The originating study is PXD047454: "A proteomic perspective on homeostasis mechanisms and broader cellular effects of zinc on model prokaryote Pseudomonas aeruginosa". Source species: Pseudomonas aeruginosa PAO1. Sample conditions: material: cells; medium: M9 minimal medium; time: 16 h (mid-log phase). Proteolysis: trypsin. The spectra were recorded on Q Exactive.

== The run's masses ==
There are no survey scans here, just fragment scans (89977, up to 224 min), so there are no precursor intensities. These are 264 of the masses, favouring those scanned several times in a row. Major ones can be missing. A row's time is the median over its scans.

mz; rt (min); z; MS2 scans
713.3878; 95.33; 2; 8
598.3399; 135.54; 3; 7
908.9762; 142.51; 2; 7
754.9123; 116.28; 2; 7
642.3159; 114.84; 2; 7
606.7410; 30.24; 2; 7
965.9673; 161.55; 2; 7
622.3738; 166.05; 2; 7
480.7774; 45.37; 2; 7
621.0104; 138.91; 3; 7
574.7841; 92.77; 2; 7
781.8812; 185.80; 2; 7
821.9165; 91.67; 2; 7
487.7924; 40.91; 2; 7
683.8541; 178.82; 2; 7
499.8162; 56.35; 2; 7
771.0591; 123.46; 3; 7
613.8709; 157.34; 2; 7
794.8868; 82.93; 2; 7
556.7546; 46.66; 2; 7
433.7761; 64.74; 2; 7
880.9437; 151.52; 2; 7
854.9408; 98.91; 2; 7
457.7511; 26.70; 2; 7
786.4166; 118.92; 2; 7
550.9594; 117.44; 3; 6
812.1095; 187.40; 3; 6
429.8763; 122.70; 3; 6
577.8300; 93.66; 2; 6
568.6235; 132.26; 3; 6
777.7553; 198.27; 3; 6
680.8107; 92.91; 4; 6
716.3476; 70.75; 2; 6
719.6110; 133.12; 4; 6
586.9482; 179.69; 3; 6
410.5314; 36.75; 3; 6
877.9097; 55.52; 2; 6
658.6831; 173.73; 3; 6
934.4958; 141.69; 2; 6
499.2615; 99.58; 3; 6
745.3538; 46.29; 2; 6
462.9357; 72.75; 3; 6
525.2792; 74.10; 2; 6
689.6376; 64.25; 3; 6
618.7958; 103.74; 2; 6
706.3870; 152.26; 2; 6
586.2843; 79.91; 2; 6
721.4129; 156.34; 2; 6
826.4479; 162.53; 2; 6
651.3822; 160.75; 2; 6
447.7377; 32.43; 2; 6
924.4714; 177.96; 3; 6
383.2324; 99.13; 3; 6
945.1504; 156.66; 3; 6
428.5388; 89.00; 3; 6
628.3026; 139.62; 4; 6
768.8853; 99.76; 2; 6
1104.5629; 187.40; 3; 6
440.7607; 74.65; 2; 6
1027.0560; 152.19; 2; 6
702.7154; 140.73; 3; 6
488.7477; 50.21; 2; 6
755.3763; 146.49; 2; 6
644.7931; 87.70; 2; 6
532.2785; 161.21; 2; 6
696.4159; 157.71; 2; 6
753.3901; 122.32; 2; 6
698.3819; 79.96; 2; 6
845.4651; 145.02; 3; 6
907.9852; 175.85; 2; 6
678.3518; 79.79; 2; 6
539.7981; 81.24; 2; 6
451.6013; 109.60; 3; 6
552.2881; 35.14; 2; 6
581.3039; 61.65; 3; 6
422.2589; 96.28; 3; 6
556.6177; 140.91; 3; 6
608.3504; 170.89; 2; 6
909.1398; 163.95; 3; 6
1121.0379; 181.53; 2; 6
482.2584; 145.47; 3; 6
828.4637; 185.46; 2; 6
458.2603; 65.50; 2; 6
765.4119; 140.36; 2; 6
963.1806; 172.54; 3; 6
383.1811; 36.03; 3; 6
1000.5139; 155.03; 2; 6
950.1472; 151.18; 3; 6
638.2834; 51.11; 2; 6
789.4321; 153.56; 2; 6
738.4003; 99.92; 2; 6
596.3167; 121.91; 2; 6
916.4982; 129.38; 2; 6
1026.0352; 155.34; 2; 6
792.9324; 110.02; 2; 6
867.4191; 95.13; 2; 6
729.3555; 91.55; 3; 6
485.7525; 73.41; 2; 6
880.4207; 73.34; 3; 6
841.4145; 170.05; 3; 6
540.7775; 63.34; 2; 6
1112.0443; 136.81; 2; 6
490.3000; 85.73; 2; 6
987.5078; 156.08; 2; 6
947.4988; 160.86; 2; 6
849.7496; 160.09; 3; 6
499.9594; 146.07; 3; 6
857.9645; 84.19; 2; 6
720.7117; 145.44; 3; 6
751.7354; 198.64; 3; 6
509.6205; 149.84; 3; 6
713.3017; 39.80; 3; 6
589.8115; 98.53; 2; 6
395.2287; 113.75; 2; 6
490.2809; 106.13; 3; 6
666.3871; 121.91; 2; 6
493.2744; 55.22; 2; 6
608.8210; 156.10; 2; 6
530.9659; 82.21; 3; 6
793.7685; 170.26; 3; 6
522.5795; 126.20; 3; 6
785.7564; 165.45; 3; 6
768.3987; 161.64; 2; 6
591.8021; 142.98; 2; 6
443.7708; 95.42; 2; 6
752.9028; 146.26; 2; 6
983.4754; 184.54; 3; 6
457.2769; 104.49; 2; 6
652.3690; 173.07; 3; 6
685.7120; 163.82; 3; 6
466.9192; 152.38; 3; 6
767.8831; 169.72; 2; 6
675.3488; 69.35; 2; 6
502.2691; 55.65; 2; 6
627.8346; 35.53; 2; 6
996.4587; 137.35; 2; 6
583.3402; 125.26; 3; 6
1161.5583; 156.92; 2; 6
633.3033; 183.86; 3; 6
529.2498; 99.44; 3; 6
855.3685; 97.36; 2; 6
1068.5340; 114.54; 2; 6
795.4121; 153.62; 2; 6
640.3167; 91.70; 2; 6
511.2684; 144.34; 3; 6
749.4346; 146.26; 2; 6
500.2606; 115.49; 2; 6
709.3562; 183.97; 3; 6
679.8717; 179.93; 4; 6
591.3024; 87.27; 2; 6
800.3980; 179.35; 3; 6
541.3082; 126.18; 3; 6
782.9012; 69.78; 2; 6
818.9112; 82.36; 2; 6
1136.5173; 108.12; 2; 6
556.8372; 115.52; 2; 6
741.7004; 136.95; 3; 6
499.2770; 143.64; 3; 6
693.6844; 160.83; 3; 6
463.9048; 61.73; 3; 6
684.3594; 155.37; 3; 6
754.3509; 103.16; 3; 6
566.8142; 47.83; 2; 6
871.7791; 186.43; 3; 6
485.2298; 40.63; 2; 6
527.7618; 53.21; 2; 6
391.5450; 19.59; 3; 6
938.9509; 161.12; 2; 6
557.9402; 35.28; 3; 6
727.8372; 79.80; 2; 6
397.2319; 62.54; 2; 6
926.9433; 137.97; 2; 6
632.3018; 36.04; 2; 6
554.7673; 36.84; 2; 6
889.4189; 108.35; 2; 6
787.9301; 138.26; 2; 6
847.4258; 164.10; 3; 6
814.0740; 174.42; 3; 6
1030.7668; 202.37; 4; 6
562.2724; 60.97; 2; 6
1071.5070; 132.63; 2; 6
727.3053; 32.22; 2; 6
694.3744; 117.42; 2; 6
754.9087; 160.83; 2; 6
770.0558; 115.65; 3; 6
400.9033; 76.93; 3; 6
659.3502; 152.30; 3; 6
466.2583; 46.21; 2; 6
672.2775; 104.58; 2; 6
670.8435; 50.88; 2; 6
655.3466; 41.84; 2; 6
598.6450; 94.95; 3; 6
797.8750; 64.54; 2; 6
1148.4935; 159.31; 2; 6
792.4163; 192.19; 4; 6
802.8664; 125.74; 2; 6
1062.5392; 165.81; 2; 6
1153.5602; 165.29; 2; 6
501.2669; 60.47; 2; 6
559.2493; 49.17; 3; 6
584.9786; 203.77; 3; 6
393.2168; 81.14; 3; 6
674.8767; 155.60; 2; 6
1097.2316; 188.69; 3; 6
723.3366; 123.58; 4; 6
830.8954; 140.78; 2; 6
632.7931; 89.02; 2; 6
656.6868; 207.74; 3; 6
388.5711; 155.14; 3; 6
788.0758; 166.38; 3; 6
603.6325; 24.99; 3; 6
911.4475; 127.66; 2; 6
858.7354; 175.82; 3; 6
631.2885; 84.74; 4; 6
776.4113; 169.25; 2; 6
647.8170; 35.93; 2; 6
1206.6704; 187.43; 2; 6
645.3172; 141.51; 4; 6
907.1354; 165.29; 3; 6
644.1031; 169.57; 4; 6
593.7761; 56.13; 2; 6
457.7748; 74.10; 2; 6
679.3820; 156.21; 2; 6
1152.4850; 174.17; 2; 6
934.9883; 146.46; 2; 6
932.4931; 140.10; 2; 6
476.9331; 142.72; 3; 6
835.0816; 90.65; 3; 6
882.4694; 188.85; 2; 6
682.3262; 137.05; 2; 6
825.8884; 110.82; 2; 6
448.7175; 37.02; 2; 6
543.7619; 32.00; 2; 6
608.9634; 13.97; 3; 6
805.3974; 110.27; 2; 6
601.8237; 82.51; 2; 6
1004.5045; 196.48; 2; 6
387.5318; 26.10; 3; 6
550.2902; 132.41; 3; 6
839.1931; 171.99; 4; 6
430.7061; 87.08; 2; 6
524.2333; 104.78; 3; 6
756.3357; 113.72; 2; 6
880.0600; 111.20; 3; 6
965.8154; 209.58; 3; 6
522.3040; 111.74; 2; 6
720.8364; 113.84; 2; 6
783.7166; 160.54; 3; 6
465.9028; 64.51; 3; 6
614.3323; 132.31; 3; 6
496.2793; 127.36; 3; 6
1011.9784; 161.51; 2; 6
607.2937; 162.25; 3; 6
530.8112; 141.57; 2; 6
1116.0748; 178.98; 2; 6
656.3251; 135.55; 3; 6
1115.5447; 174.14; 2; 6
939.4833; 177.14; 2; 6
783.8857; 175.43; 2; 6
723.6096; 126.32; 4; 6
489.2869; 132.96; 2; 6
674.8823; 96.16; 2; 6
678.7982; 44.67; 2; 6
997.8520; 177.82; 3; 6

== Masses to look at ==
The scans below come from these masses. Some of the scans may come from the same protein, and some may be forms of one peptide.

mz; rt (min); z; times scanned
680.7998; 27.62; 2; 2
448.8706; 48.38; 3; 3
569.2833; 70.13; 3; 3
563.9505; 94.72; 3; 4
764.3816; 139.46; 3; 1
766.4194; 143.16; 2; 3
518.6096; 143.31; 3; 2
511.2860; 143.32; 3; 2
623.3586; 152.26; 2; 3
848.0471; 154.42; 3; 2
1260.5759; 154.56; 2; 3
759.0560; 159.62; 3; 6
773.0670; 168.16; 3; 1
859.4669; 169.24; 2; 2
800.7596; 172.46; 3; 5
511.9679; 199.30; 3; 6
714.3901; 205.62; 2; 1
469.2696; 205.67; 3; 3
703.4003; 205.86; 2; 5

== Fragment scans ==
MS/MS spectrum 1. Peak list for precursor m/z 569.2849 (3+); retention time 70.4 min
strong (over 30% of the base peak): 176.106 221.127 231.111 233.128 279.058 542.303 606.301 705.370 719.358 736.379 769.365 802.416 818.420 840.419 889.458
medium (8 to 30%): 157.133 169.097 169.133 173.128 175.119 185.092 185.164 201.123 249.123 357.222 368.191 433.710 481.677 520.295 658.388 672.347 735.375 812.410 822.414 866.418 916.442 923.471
Plausible peptides:
  SLRPDPSSPYGM[+15.9949]NIR, probable
From: Arginine deiminase (arcA, P13981)
Ion assignments: 175.119: y1, 606.301: y5, 769.365: y6, 866.418: y7, 433.710: y7(2+), 201.123: b2, 357.222: b3, 840.419: b8, 542.303: y5-CH4SO, 705.370: y6-CH4SO, 802.416: y7-CH4SO, 735.375: b7-H2O, 368.191: b7-H2O(2+), 822.414: b8-H2O, 173.128: a2

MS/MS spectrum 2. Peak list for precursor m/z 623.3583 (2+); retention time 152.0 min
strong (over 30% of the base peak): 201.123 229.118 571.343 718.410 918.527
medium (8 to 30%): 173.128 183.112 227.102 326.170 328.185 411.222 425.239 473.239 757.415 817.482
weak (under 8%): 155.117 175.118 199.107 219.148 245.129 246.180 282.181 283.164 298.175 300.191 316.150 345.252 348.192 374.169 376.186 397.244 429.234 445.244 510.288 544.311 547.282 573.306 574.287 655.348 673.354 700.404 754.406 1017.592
Plausible peptides:
  DLVTVFPEVVK, confident
From: Arginine deiminase (arcA, P13981)
Ion assignments: 246.180: y2, 345.252: y3, 571.343: y5, 718.410: y6, 817.482: y7, 918.527: y8, 1017.592: y9, 229.118: b2, 328.185: b3, 429.234: b4, 700.404: y6-H2O, 411.222: b4-H2O, 510.288: b5-H2O, 754.406: b7-H2O, 201.123: a2, 300.191: a3, 199.107: internal PE-CO, 227.102: internal PE, 245.129: internal FP, 326.170: internal PEV, 348.192: internal TVF, 374.169: internal FPE, 425.239: internal PEVV, 445.244: internal TVFP, 473.239: internal VFPE

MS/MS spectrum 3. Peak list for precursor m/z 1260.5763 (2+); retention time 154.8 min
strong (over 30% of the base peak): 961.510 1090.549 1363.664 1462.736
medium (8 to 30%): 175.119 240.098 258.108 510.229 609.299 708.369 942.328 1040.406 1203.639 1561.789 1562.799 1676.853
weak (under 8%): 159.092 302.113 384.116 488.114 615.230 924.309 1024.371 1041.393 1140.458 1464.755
Plausible peptides:
  EQWDDGNNVVC[+57.0215]LEPGVVVGYDR, confident
From: Arginine deiminase (arcA, P13981)
Ion assignments: 175.119: y1, 510.229: y4, 609.299: y5, 708.369: y6, 961.510: y9, 1090.549: y10, 1203.639: y11, 1363.664: y12, 1462.736: y13, 1561.789: y14, 258.108: b2, 240.098: b2-H2O, 942.328: b8-NH3, 1040.406: b9-H2O, 1041.393: b9-NH3, 1140.458: b10-NH3, 302.113: internal WD, 159.092: imm. W, 1562.799: y14 M+1

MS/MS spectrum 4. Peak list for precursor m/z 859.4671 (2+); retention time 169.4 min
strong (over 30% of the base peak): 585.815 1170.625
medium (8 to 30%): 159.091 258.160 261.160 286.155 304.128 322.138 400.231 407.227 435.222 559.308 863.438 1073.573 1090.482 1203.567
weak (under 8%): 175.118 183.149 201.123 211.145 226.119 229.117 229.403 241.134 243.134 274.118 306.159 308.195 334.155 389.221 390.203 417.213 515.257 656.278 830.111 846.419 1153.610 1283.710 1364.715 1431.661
Plausible peptides:
  SSFLLPPLPNTQFTR, probable
From: Arginine deiminase (arcA, P13981)
Ion assignments: 175.118: y1, 863.438: y7, 1073.573: y9, 1170.625: y10, 585.815: y10(2+), 1283.710: y11, 322.138: b3, 435.222: b4, 258.160: y2-H2O, 1153.610: y10-NH3, 304.128: b3-H2O, 417.213: b4-H2O, 407.227: a4, 183.149: internal LP-CO, 211.145: internal LP, 261.160: internal FL, 308.195: internal LPP

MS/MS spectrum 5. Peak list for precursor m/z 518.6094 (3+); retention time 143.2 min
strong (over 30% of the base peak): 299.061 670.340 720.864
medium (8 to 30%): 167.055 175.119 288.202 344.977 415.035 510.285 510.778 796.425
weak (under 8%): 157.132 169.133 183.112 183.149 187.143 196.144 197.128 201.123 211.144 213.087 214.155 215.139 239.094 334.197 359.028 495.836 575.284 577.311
Plausible peptides:
  ITADSVGLGLTSELR + a sodium ion in place of a proton (+21.982 Da) (site open), possible
From: Arginine deiminase (arcA, P13981), if the peptide is right
Ion assignments: 175.119: y1, 288.202: y2, 577.311: y11(2+), 670.340: y13(2+), 720.864: y14(2+), 215.139: b2, 197.128: b2-H2O, 796.425: b9-H2O, 187.143: a2

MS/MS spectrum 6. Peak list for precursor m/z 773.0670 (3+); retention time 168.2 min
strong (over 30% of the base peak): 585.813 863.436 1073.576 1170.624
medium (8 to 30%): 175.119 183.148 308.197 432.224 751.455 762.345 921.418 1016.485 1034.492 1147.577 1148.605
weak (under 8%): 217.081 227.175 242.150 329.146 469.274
Relative to scan 4, the neutral mass is about 599.26 Da heavier. The peaks in common include scan 4's y1, y7, y9, y10 and y10(2+). Moved by the same mass: scan 4's b4 to 1034.492 (b9 here).
Plausible peptides:
  EYLGHSSFLLPPLPNTQFTR, probable
From: Arginine deiminase (arcA, P13981)
Ion assignments: 175.119: y1, 863.436: y7, 432.224: y7(2+), 1073.576: y9, 1170.624: y10, 585.813: y10(2+), 1034.492: b9, 1147.577: b10, 1016.485: b9-H2O, 227.175: internal LL, 308.197: internal LPP

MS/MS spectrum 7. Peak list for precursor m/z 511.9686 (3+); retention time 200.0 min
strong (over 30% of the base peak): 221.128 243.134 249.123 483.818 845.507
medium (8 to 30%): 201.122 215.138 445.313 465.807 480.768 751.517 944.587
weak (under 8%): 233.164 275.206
Plausible peptides:
  TFLEVVAESLGLKK, probable
From: Arginine deiminase (arcA, P13981)
Ion assignments: 275.206: y2, 445.313: y4, 845.507: y8, 249.123: b2, 221.128: a2, 201.122: internal SL, 215.138: internal LE-CO, 243.134: internal LE

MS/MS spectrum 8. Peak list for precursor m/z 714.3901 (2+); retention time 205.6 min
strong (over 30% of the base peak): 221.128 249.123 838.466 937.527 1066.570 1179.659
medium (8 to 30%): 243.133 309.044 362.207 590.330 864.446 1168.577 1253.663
Plausible peptides:
  TFLEVVAESLGLK plus a sodium ion in place of a proton (+21.982 Da), site not determined, possible
From: Arginine deiminase (arcA, P13981), if the peptide is right
Ion assignments: 838.466: y8, 937.527: y9, 1066.570: y10, 1179.659: y11, 249.123: b2, 362.207: b3, 590.330: b5, 1168.577: b11, 221.128: a2, 243.133: internal LE

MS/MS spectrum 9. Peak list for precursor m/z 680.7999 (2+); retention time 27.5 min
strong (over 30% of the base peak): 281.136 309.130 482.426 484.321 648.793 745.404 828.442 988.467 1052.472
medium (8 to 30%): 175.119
Plausible peptides:
  GGGHC[+57.0215]M[+15.9949]TC[+57.0215]PIVR, probable
From: Arginine deiminase (arcA, P13981)
Ion assignments: 175.119: y1, 484.321: y4, 745.404: y6, 1052.472: y8, 309.130: b4, 828.442: y7-CH4SO, 988.467: y8-CH4SO, 281.136: a4

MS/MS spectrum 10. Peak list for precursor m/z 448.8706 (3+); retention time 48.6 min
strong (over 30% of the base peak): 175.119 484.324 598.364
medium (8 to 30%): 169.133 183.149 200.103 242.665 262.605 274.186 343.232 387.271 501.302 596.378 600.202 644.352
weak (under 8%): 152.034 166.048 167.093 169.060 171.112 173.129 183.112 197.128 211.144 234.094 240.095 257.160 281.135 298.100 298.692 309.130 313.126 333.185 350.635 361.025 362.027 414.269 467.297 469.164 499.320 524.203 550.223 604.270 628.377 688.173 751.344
Compared with scan 9, the neutral mass is about 16.00 Da lighter. Recurring here: scan 9's b4, y1 and y4.
Plausible peptides:
  GGGHC[+57.0215]MTC[+57.0215]PIVR, confident
From: Arginine deiminase (arcA, P13981)
Ion assignments: 175.119: y1, 274.186: y2, 387.271: y3, 484.324: y4, 242.665: y4(2+), 644.352: y5, 309.130: b4, 469.164: b5, 600.202: b6, 257.160: y2-NH3, 467.297: y4-NH3, 281.135: a4, 183.149: internal PI-CO, 211.144: internal PI

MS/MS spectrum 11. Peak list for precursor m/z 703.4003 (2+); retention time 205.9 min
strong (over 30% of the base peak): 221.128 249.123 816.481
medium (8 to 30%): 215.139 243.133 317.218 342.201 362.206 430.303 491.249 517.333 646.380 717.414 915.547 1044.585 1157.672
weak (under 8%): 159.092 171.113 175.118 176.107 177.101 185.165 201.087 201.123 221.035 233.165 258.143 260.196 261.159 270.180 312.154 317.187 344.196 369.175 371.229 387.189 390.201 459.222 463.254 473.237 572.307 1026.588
Relative to scan 7, the neutral mass is about 128.10 Da lighter. Shared peaks include that scan's b2. Moved by the same mass: scan 7's y4 to 317.218 (y3 here), y8 to 717.414 (y7 here).
Plausible peptides:
  TFLEVVAESLGLK, confident
From: Arginine deiminase (arcA, P13981)
Ion assignments: 260.196: y2, 317.218: y3, 430.303: y4, 517.333: y5, 646.380: y6, 717.414: y7, 816.481: y8, 915.547: y9, 1044.585: y10, 1157.672: y11, 249.123: b2, 362.206: b3, 491.249: b4, 1026.588: y10-H2O, 344.196: b3-H2O, 473.237: b4-H2O, 572.307: b5-H2O, 221.128: a2, 463.254: a4, 171.113: internal VA, 201.087: internal AE, 201.123: internal SL, 215.139: internal LE-CO, 233.165: internal FL-CO, 243.133: internal LE, 258.143: internal SLG, 261.159: internal FL, 270.180: internal VVA, 342.201: internal LEV, 371.229: internal SLGL, 387.189: internal VAES, 390.201: internal FLE

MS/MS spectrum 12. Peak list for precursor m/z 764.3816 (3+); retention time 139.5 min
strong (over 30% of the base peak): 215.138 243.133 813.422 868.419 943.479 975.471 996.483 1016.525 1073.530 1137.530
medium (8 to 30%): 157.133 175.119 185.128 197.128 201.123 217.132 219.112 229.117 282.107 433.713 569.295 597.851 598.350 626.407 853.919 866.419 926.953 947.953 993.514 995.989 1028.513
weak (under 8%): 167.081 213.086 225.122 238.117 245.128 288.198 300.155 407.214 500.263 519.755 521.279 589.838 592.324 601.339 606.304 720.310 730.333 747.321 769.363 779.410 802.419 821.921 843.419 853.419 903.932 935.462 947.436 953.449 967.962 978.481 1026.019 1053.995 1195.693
Relative to scan 1, this peptide measures about 585.29 Da heavier. Recurring here: scan 1's y1, y5, y6, y7 and y7(2+).
Plausible peptides:
  EIVPFSLRPDPSSPYGM[+15.9949]NIR, probable
From: Arginine deiminase (arcA, P13981)
Ion assignments: 175.119: y1, 288.198: y2, 606.304: y5, 769.363: y6, 866.419: y7, 433.713: y7(2+), 953.449: y8, 1137.530: y10, 853.419: y15(2+), 926.953: y16(2+), 975.471: y17(2+), 243.133: b2, 843.419: b15(2+), 802.419: y7-CH4SO, 1073.530: y10-CH4SO, 943.479: y17-CH4SO(2+), 225.122: b2-H2O, 569.295: b10-NH3(2+), 215.138: a2

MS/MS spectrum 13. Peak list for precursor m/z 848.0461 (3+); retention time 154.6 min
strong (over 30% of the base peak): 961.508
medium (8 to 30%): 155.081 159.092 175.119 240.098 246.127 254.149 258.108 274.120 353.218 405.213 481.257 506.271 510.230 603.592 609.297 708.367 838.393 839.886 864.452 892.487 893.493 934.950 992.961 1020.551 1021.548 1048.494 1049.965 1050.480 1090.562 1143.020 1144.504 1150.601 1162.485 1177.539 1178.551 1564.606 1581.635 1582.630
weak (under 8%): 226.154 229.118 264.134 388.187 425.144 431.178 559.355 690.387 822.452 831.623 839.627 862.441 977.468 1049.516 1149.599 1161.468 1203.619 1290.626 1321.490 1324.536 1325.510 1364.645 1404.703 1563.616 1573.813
Plausible peptides:
  EQWDDGNNVVC[+57.0215]LEPGVVVGYDR and a sodium ion in place of a proton (+21.982 Da), position not fixed by the fragments, possible
From: Arginine deiminase (arcA, P13981), if the peptide is right
Ion assignments: 175.119: y1, 510.230: y4, 609.297: y5, 708.367: y6, 864.452: y8, 961.508: y9, 481.257: y9(2+), 1090.562: y10, 1203.619: y11, 1049.965: y19(2+), 1143.020: y20(2+), 258.108: b2, 1581.635: b13, 240.098: b2-H2O, 1161.468: b10-H2O, 1321.490: b11-H2O, 1563.616: b13-H2O, 1564.606: b13-NH3, 155.081: internal PG, 246.127: internal C[+57.0215]L-CO, 254.149: internal PGV, 274.120: internal C[+57.0215]L, 353.218: internal PGVV, 159.092: imm. W, 1582.630: b13 M+1

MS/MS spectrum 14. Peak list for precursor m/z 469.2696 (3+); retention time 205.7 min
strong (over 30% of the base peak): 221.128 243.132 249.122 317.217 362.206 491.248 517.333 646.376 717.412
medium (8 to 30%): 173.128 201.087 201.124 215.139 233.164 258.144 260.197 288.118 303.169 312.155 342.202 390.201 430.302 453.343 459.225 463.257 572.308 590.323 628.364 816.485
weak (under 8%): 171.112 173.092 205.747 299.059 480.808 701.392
Same neutral mass as scan 11, in a different charge state and at about the same time. The peaks in common include that scan's b4, y2, y3, y4, y5, y6, y7 and y8.
Plausible peptides:
  TFLEVVAESLGLK, confident
From: Arginine deiminase (arcA, P13981)
Ion assignments: 260.197: y2, 317.217: y3, 430.302: y4, 517.333: y5, 646.376: y6, 717.412: y7, 816.485: y8, 249.122: b2, 362.206: b3, 491.248: b4, 590.323: b5, 628.364: y6-H2O, 572.308: b5-H2O, 221.128: a2, 463.257: a4, 171.112: internal VA, 173.092: internal AE-CO, 173.128: internal SL-CO, 201.087: internal AE, 201.124: internal SL, 215.139: internal LE-CO, 243.132: internal LE, 258.144: internal SLG, 288.118: internal AES, 342.202: internal LEV, 390.201: internal FLE

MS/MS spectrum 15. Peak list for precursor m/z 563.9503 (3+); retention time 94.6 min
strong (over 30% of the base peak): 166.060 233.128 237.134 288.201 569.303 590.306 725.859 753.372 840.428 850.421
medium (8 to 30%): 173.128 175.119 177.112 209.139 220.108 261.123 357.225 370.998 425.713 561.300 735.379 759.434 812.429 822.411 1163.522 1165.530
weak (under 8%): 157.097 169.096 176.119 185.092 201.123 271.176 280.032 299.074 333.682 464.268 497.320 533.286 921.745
Relative to scan 1, this peptide measures about 16.00 Da lighter. The peaks in common include scan 1's b2, b3, b8 and y1. Moved by the same mass, divided by the ion's charge: that scan's y5 to 590.306, y6 to 753.372, y7 to 850.421, y7(2+) to 425.713.
Plausible peptides:
  SLRPDPSSPYGMNIR, confident
From: Arginine deiminase (arcA, P13981)
Ion assignments: 175.119: y1, 288.201: y2, 533.286: y4, 590.306: y5, 753.372: y6, 850.421: y7, 425.713: y7(2+), 201.123: b2, 357.225: b3, 569.303: b5, 333.682: b6(2+), 840.428: b8, 271.176: y2-NH3, 735.379: b7-H2O, 822.411: b8-H2O, 173.128: a2, 812.429: a8, 157.097: internal PS-CO, 185.092: internal PS, 233.128: internal PY-CO, 261.123: internal PY

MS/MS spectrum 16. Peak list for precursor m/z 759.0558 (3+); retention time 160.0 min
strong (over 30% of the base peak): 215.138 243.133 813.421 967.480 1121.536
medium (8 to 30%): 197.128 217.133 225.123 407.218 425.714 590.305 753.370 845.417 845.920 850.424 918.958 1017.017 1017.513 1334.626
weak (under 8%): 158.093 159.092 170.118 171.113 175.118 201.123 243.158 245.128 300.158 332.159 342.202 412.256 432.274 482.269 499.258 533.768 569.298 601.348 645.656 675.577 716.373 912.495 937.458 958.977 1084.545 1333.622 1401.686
Against scan 12, this peptide measures about 15.98 Da lighter. Recurring here: that scan's b2 and y1. Shifted by that mass, divided by the ion's charge: scan 12's y6 to 753.370, y7 to 850.424, y7(2+) to 425.714, y8 to 937.458, y10 to 1121.536.
Plausible peptides:
  EIVPFSLRPDPSSPYGMNIR, confident
From: Arginine deiminase (arcA, P13981)
Ion assignments: 175.118: y1, 590.305: y5, 753.370: y6, 850.424: y7, 425.714: y7(2+), 937.458: y8, 1121.536: y10, 1333.622: y12, 845.417: y15(2+), 918.958: y16(2+), 967.480: y17(2+), 1017.017: y18(2+), 243.133: b2, 342.202: b3, 158.093: y1-NH3, 958.977: y17-NH3(2+), 225.123: b2-H2O, 569.298: b10-NH3(2+), 215.138: a2, 197.128: internal VP, 201.123: internal SL, 217.133: internal PF-CO, 245.128: internal PF, 332.159: internal PFS, 482.269: internal LRPD, 601.348: internal PFSLR, 845.920: y15(2+) M+1, 1017.513: y18(2+) M+1, 1334.626: y12 M+1

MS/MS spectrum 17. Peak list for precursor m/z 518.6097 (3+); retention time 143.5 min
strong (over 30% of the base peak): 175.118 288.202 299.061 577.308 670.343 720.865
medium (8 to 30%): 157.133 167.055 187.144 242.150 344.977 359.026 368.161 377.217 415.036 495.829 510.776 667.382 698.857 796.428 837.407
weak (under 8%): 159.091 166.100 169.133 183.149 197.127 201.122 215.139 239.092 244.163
Plausible peptides: unidentified

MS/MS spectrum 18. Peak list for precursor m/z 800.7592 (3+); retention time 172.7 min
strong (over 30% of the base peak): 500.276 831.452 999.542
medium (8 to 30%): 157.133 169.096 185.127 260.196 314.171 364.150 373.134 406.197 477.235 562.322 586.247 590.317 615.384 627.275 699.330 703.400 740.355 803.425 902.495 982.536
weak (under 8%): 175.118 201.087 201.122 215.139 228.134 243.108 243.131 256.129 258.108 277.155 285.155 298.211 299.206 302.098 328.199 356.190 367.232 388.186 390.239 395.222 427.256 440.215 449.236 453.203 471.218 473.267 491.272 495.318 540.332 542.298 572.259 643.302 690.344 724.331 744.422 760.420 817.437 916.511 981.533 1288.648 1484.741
Plausible peptides:
  LAEYLIGGVAADDLPASEGANILK, confident
From: Arginine deiminase (arcA, P13981)
Ion assignments: 260.196: y2, 615.384: y6, 744.422: y7, 831.452: y8, 902.495: y9, 999.542: y10, 500.276: y10(2+), 1484.741: y15, 185.127: b2, 314.171: b3, 477.235: b4, 590.317: b5, 703.400: b6, 760.420: b7, 817.437: b8, 916.511: b9, 1288.648: b13, 981.533: y10-H2O, 491.272: y10-H2O(2+), 157.133: a2, 449.236: a4, 562.322: a5, 169.096: internal PA, 201.087: internal AE, 228.134: internal NI, 243.108: internal GAN, 256.129: internal PAS, 258.108: internal AAD, 277.155: internal YL, 285.155: internal GGVA, 302.098: internal ADD, 356.190: internal GANI, 364.150: internal AEY, 373.134: internal AADD, 388.186: internal EYL-H2O, 390.239: internal YLI, 406.197: internal EYL

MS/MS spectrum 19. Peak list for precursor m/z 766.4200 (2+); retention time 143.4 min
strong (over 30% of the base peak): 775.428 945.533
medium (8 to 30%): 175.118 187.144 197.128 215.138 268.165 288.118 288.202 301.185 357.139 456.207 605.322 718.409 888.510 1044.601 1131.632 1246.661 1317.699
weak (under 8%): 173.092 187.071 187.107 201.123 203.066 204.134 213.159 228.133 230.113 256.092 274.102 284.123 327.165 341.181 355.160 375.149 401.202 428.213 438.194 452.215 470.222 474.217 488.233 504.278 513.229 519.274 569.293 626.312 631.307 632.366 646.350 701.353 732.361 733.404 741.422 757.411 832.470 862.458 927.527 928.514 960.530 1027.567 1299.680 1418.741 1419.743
Plausible peptides:
  ITADSVGLGLTSELR, confident
From: Arginine deiminase (arcA, P13981)
Ion assignments: 175.118: y1, 288.202: y2, 504.278: y4, 605.322: y5, 718.409: y6, 775.428: y7, 888.510: y8, 945.533: y9, 1044.601: y10, 1131.632: y11, 1246.661: y12, 1317.699: y13, 1418.741: y14, 215.138: b2, 401.202: b4, 488.233: b5, 757.411: b8, 928.514: y9-NH3, 1027.567: y10-NH3, 1299.680: y13-H2O, 197.128: b2-H2O, 268.165: b3-H2O, 470.222: b5-H2O, 569.293: b6-H2O, 626.312: b7-H2O, 187.144: a2, 173.092: internal TA, 187.071: internal AD, 187.107: internal SV, 203.066: internal DS, 228.133: internal GLG, 256.092: internal ADS-H2O, 274.102: internal ADS, 288.118: internal TAD, 375.149: internal TADS, 1419.743: y14 M+1

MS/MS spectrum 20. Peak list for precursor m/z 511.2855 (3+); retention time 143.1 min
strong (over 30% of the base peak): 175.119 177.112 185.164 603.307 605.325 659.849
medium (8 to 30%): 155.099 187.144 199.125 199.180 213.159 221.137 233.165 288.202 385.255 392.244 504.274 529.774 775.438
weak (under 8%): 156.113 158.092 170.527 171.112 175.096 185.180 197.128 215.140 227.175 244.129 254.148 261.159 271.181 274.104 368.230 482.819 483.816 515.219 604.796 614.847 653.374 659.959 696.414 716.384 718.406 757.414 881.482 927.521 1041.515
The same neutral mass as scan 19, at another charge and at about the same time. Shared peaks include that scan's b2, b8, y1, y2, y4, y5, y6 and y7.
Plausible peptides:
  ITADSVGLGLTSELR, probable
  VILFC[+57.0215]DIERPLR at M+1, unlikely
Different peptides fit this precursor.
From: Arginine deiminase (arcA, P13981)
Ion assignments for the leading candidate: 175.119: y1, 288.202: y2, 504.274: y4, 605.325: y5, 718.406: y6, 775.438: y7, 215.140: b2, 757.414: b8, 927.521: b10, 158.092: y1-NH3, 271.181: y2-NH3, 244.129: y4-NH3(2+), 197.128: b2-H2O, 187.144: a2, 274.104: internal ADS

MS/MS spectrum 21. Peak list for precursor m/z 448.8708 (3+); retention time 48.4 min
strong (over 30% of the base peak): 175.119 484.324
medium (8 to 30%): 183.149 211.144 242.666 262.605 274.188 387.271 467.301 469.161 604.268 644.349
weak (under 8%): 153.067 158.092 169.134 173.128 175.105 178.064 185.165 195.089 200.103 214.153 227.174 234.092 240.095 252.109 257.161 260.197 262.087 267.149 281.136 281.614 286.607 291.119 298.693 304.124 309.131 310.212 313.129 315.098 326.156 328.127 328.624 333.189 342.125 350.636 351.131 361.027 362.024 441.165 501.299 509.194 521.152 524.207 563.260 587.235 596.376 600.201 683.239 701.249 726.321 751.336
The same precursor as scan 10 and at about the same time. Shared peaks include that scan's b5, b6, y1, y2, y3, y4, y4(2+) and y5.
Plausible peptides:
  GGGHC[+57.0215]MTC[+57.0215]PIVR, confident
From: Arginine deiminase (arcA, P13981)
Ion assignments: 175.119: y1, 274.188: y2, 387.271: y3, 484.324: y4, 242.666: y4(2+), 644.349: y5, 309.131: b4, 469.161: b5, 600.201: b6, 701.249: b7, 351.131: b7(2+), 158.092: y1-NH3, 257.161: y2-NH3, 467.301: y4-NH3, 291.119: b4-H2O, 683.239: b7-H2O, 342.125: b7-H2O(2+), 281.136: a4, 441.165: a5, 183.149: internal PI-CO, 195.089: internal GH, 211.144: internal PI, 234.092: internal TC[+57.0215]-CO, 252.109: internal GGH, 262.087: internal TC[+57.0215], 310.212: internal PIV

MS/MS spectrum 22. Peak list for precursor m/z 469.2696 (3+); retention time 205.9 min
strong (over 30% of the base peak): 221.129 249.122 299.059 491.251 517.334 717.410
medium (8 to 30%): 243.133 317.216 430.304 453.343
Same precursor as scan 14 and at about the same time. The peaks in common include that scan's b2, b4, y3, y4, y5 and y7.
Plausible peptides:
  TFLEVVAESLGLK, confident
From: Arginine deiminase (arcA, P13981)
Ion assignments: 317.216: y3, 430.304: y4, 517.334: y5, 717.410: y7, 249.122: b2, 491.251: b4, 221.129: a2, 243.133: internal LE

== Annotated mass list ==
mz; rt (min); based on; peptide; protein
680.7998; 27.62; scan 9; GGGHC[+57.0215]M[+15.9949]TC[+57.0215]PIVR; arcA
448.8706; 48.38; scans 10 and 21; GGGHC[+57.0215]MTC[+57.0215]PIVR; arcA
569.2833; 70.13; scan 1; SLRPDPSSPYGM[+15.9949]NIR; arcA
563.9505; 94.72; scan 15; SLRPDPSSPYGMNIR; arcA
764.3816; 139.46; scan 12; EIVPFSLRPDPSSPYGM[+15.9949]NIR; arcA
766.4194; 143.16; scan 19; ITADSVGLGLTSELR; arcA
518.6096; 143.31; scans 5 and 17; ITADSVGLGLTSELR and a sodium ion in place of a proton (+21.982 Da), position not fixed by the fragments (only a guess); arcA, if the peptide is right
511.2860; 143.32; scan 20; ITADSVGLGLTSELR; arcA
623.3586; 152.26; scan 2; DLVTVFPEVVK; arcA
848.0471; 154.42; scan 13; EQWDDGNNVVC[+57.0215]LEPGVVVGYDR, carrying a sodium ion in place of a proton (+21.982 Da) at an undetermined site (only a guess); arcA, if the peptide is right
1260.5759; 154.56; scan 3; EQWDDGNNVVC[+57.0215]LEPGVVVGYDR; arcA
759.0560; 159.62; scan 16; EIVPFSLRPDPSSPYGMNIR; arcA
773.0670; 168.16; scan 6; EYLGHSSFLLPPLPNTQFTR; arcA
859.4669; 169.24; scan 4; SSFLLPPLPNTQFTR; arcA
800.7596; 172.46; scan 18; LAEYLIGGVAADDLPASEGANILK; arcA
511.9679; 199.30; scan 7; TFLEVVAESLGLKK; arcA
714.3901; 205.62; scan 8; TFLEVVAESLGLK, carrying a sodium ion in place of a proton (+21.982 Da) at an undetermined site (only a guess); arcA, if the peptide is right
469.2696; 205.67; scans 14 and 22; TFLEVVAESLGLK; arcA
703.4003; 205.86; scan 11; TFLEVVAESLGLK; arcA

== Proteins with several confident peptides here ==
- Scans 1, 2, 3, 4, 6, 7, 9, 10, 11, 12, 14, 15, 16, 18, 19, 20, 21 and 22: 11 peptides of Arginine deiminase (arcA, P13981). These scans cover residues 94-108, 119-142, 146-165, 289-319, 324-337, 353-374 and 402-413 of its 418 residues. Scans 5, 8 and 13 may belong here too.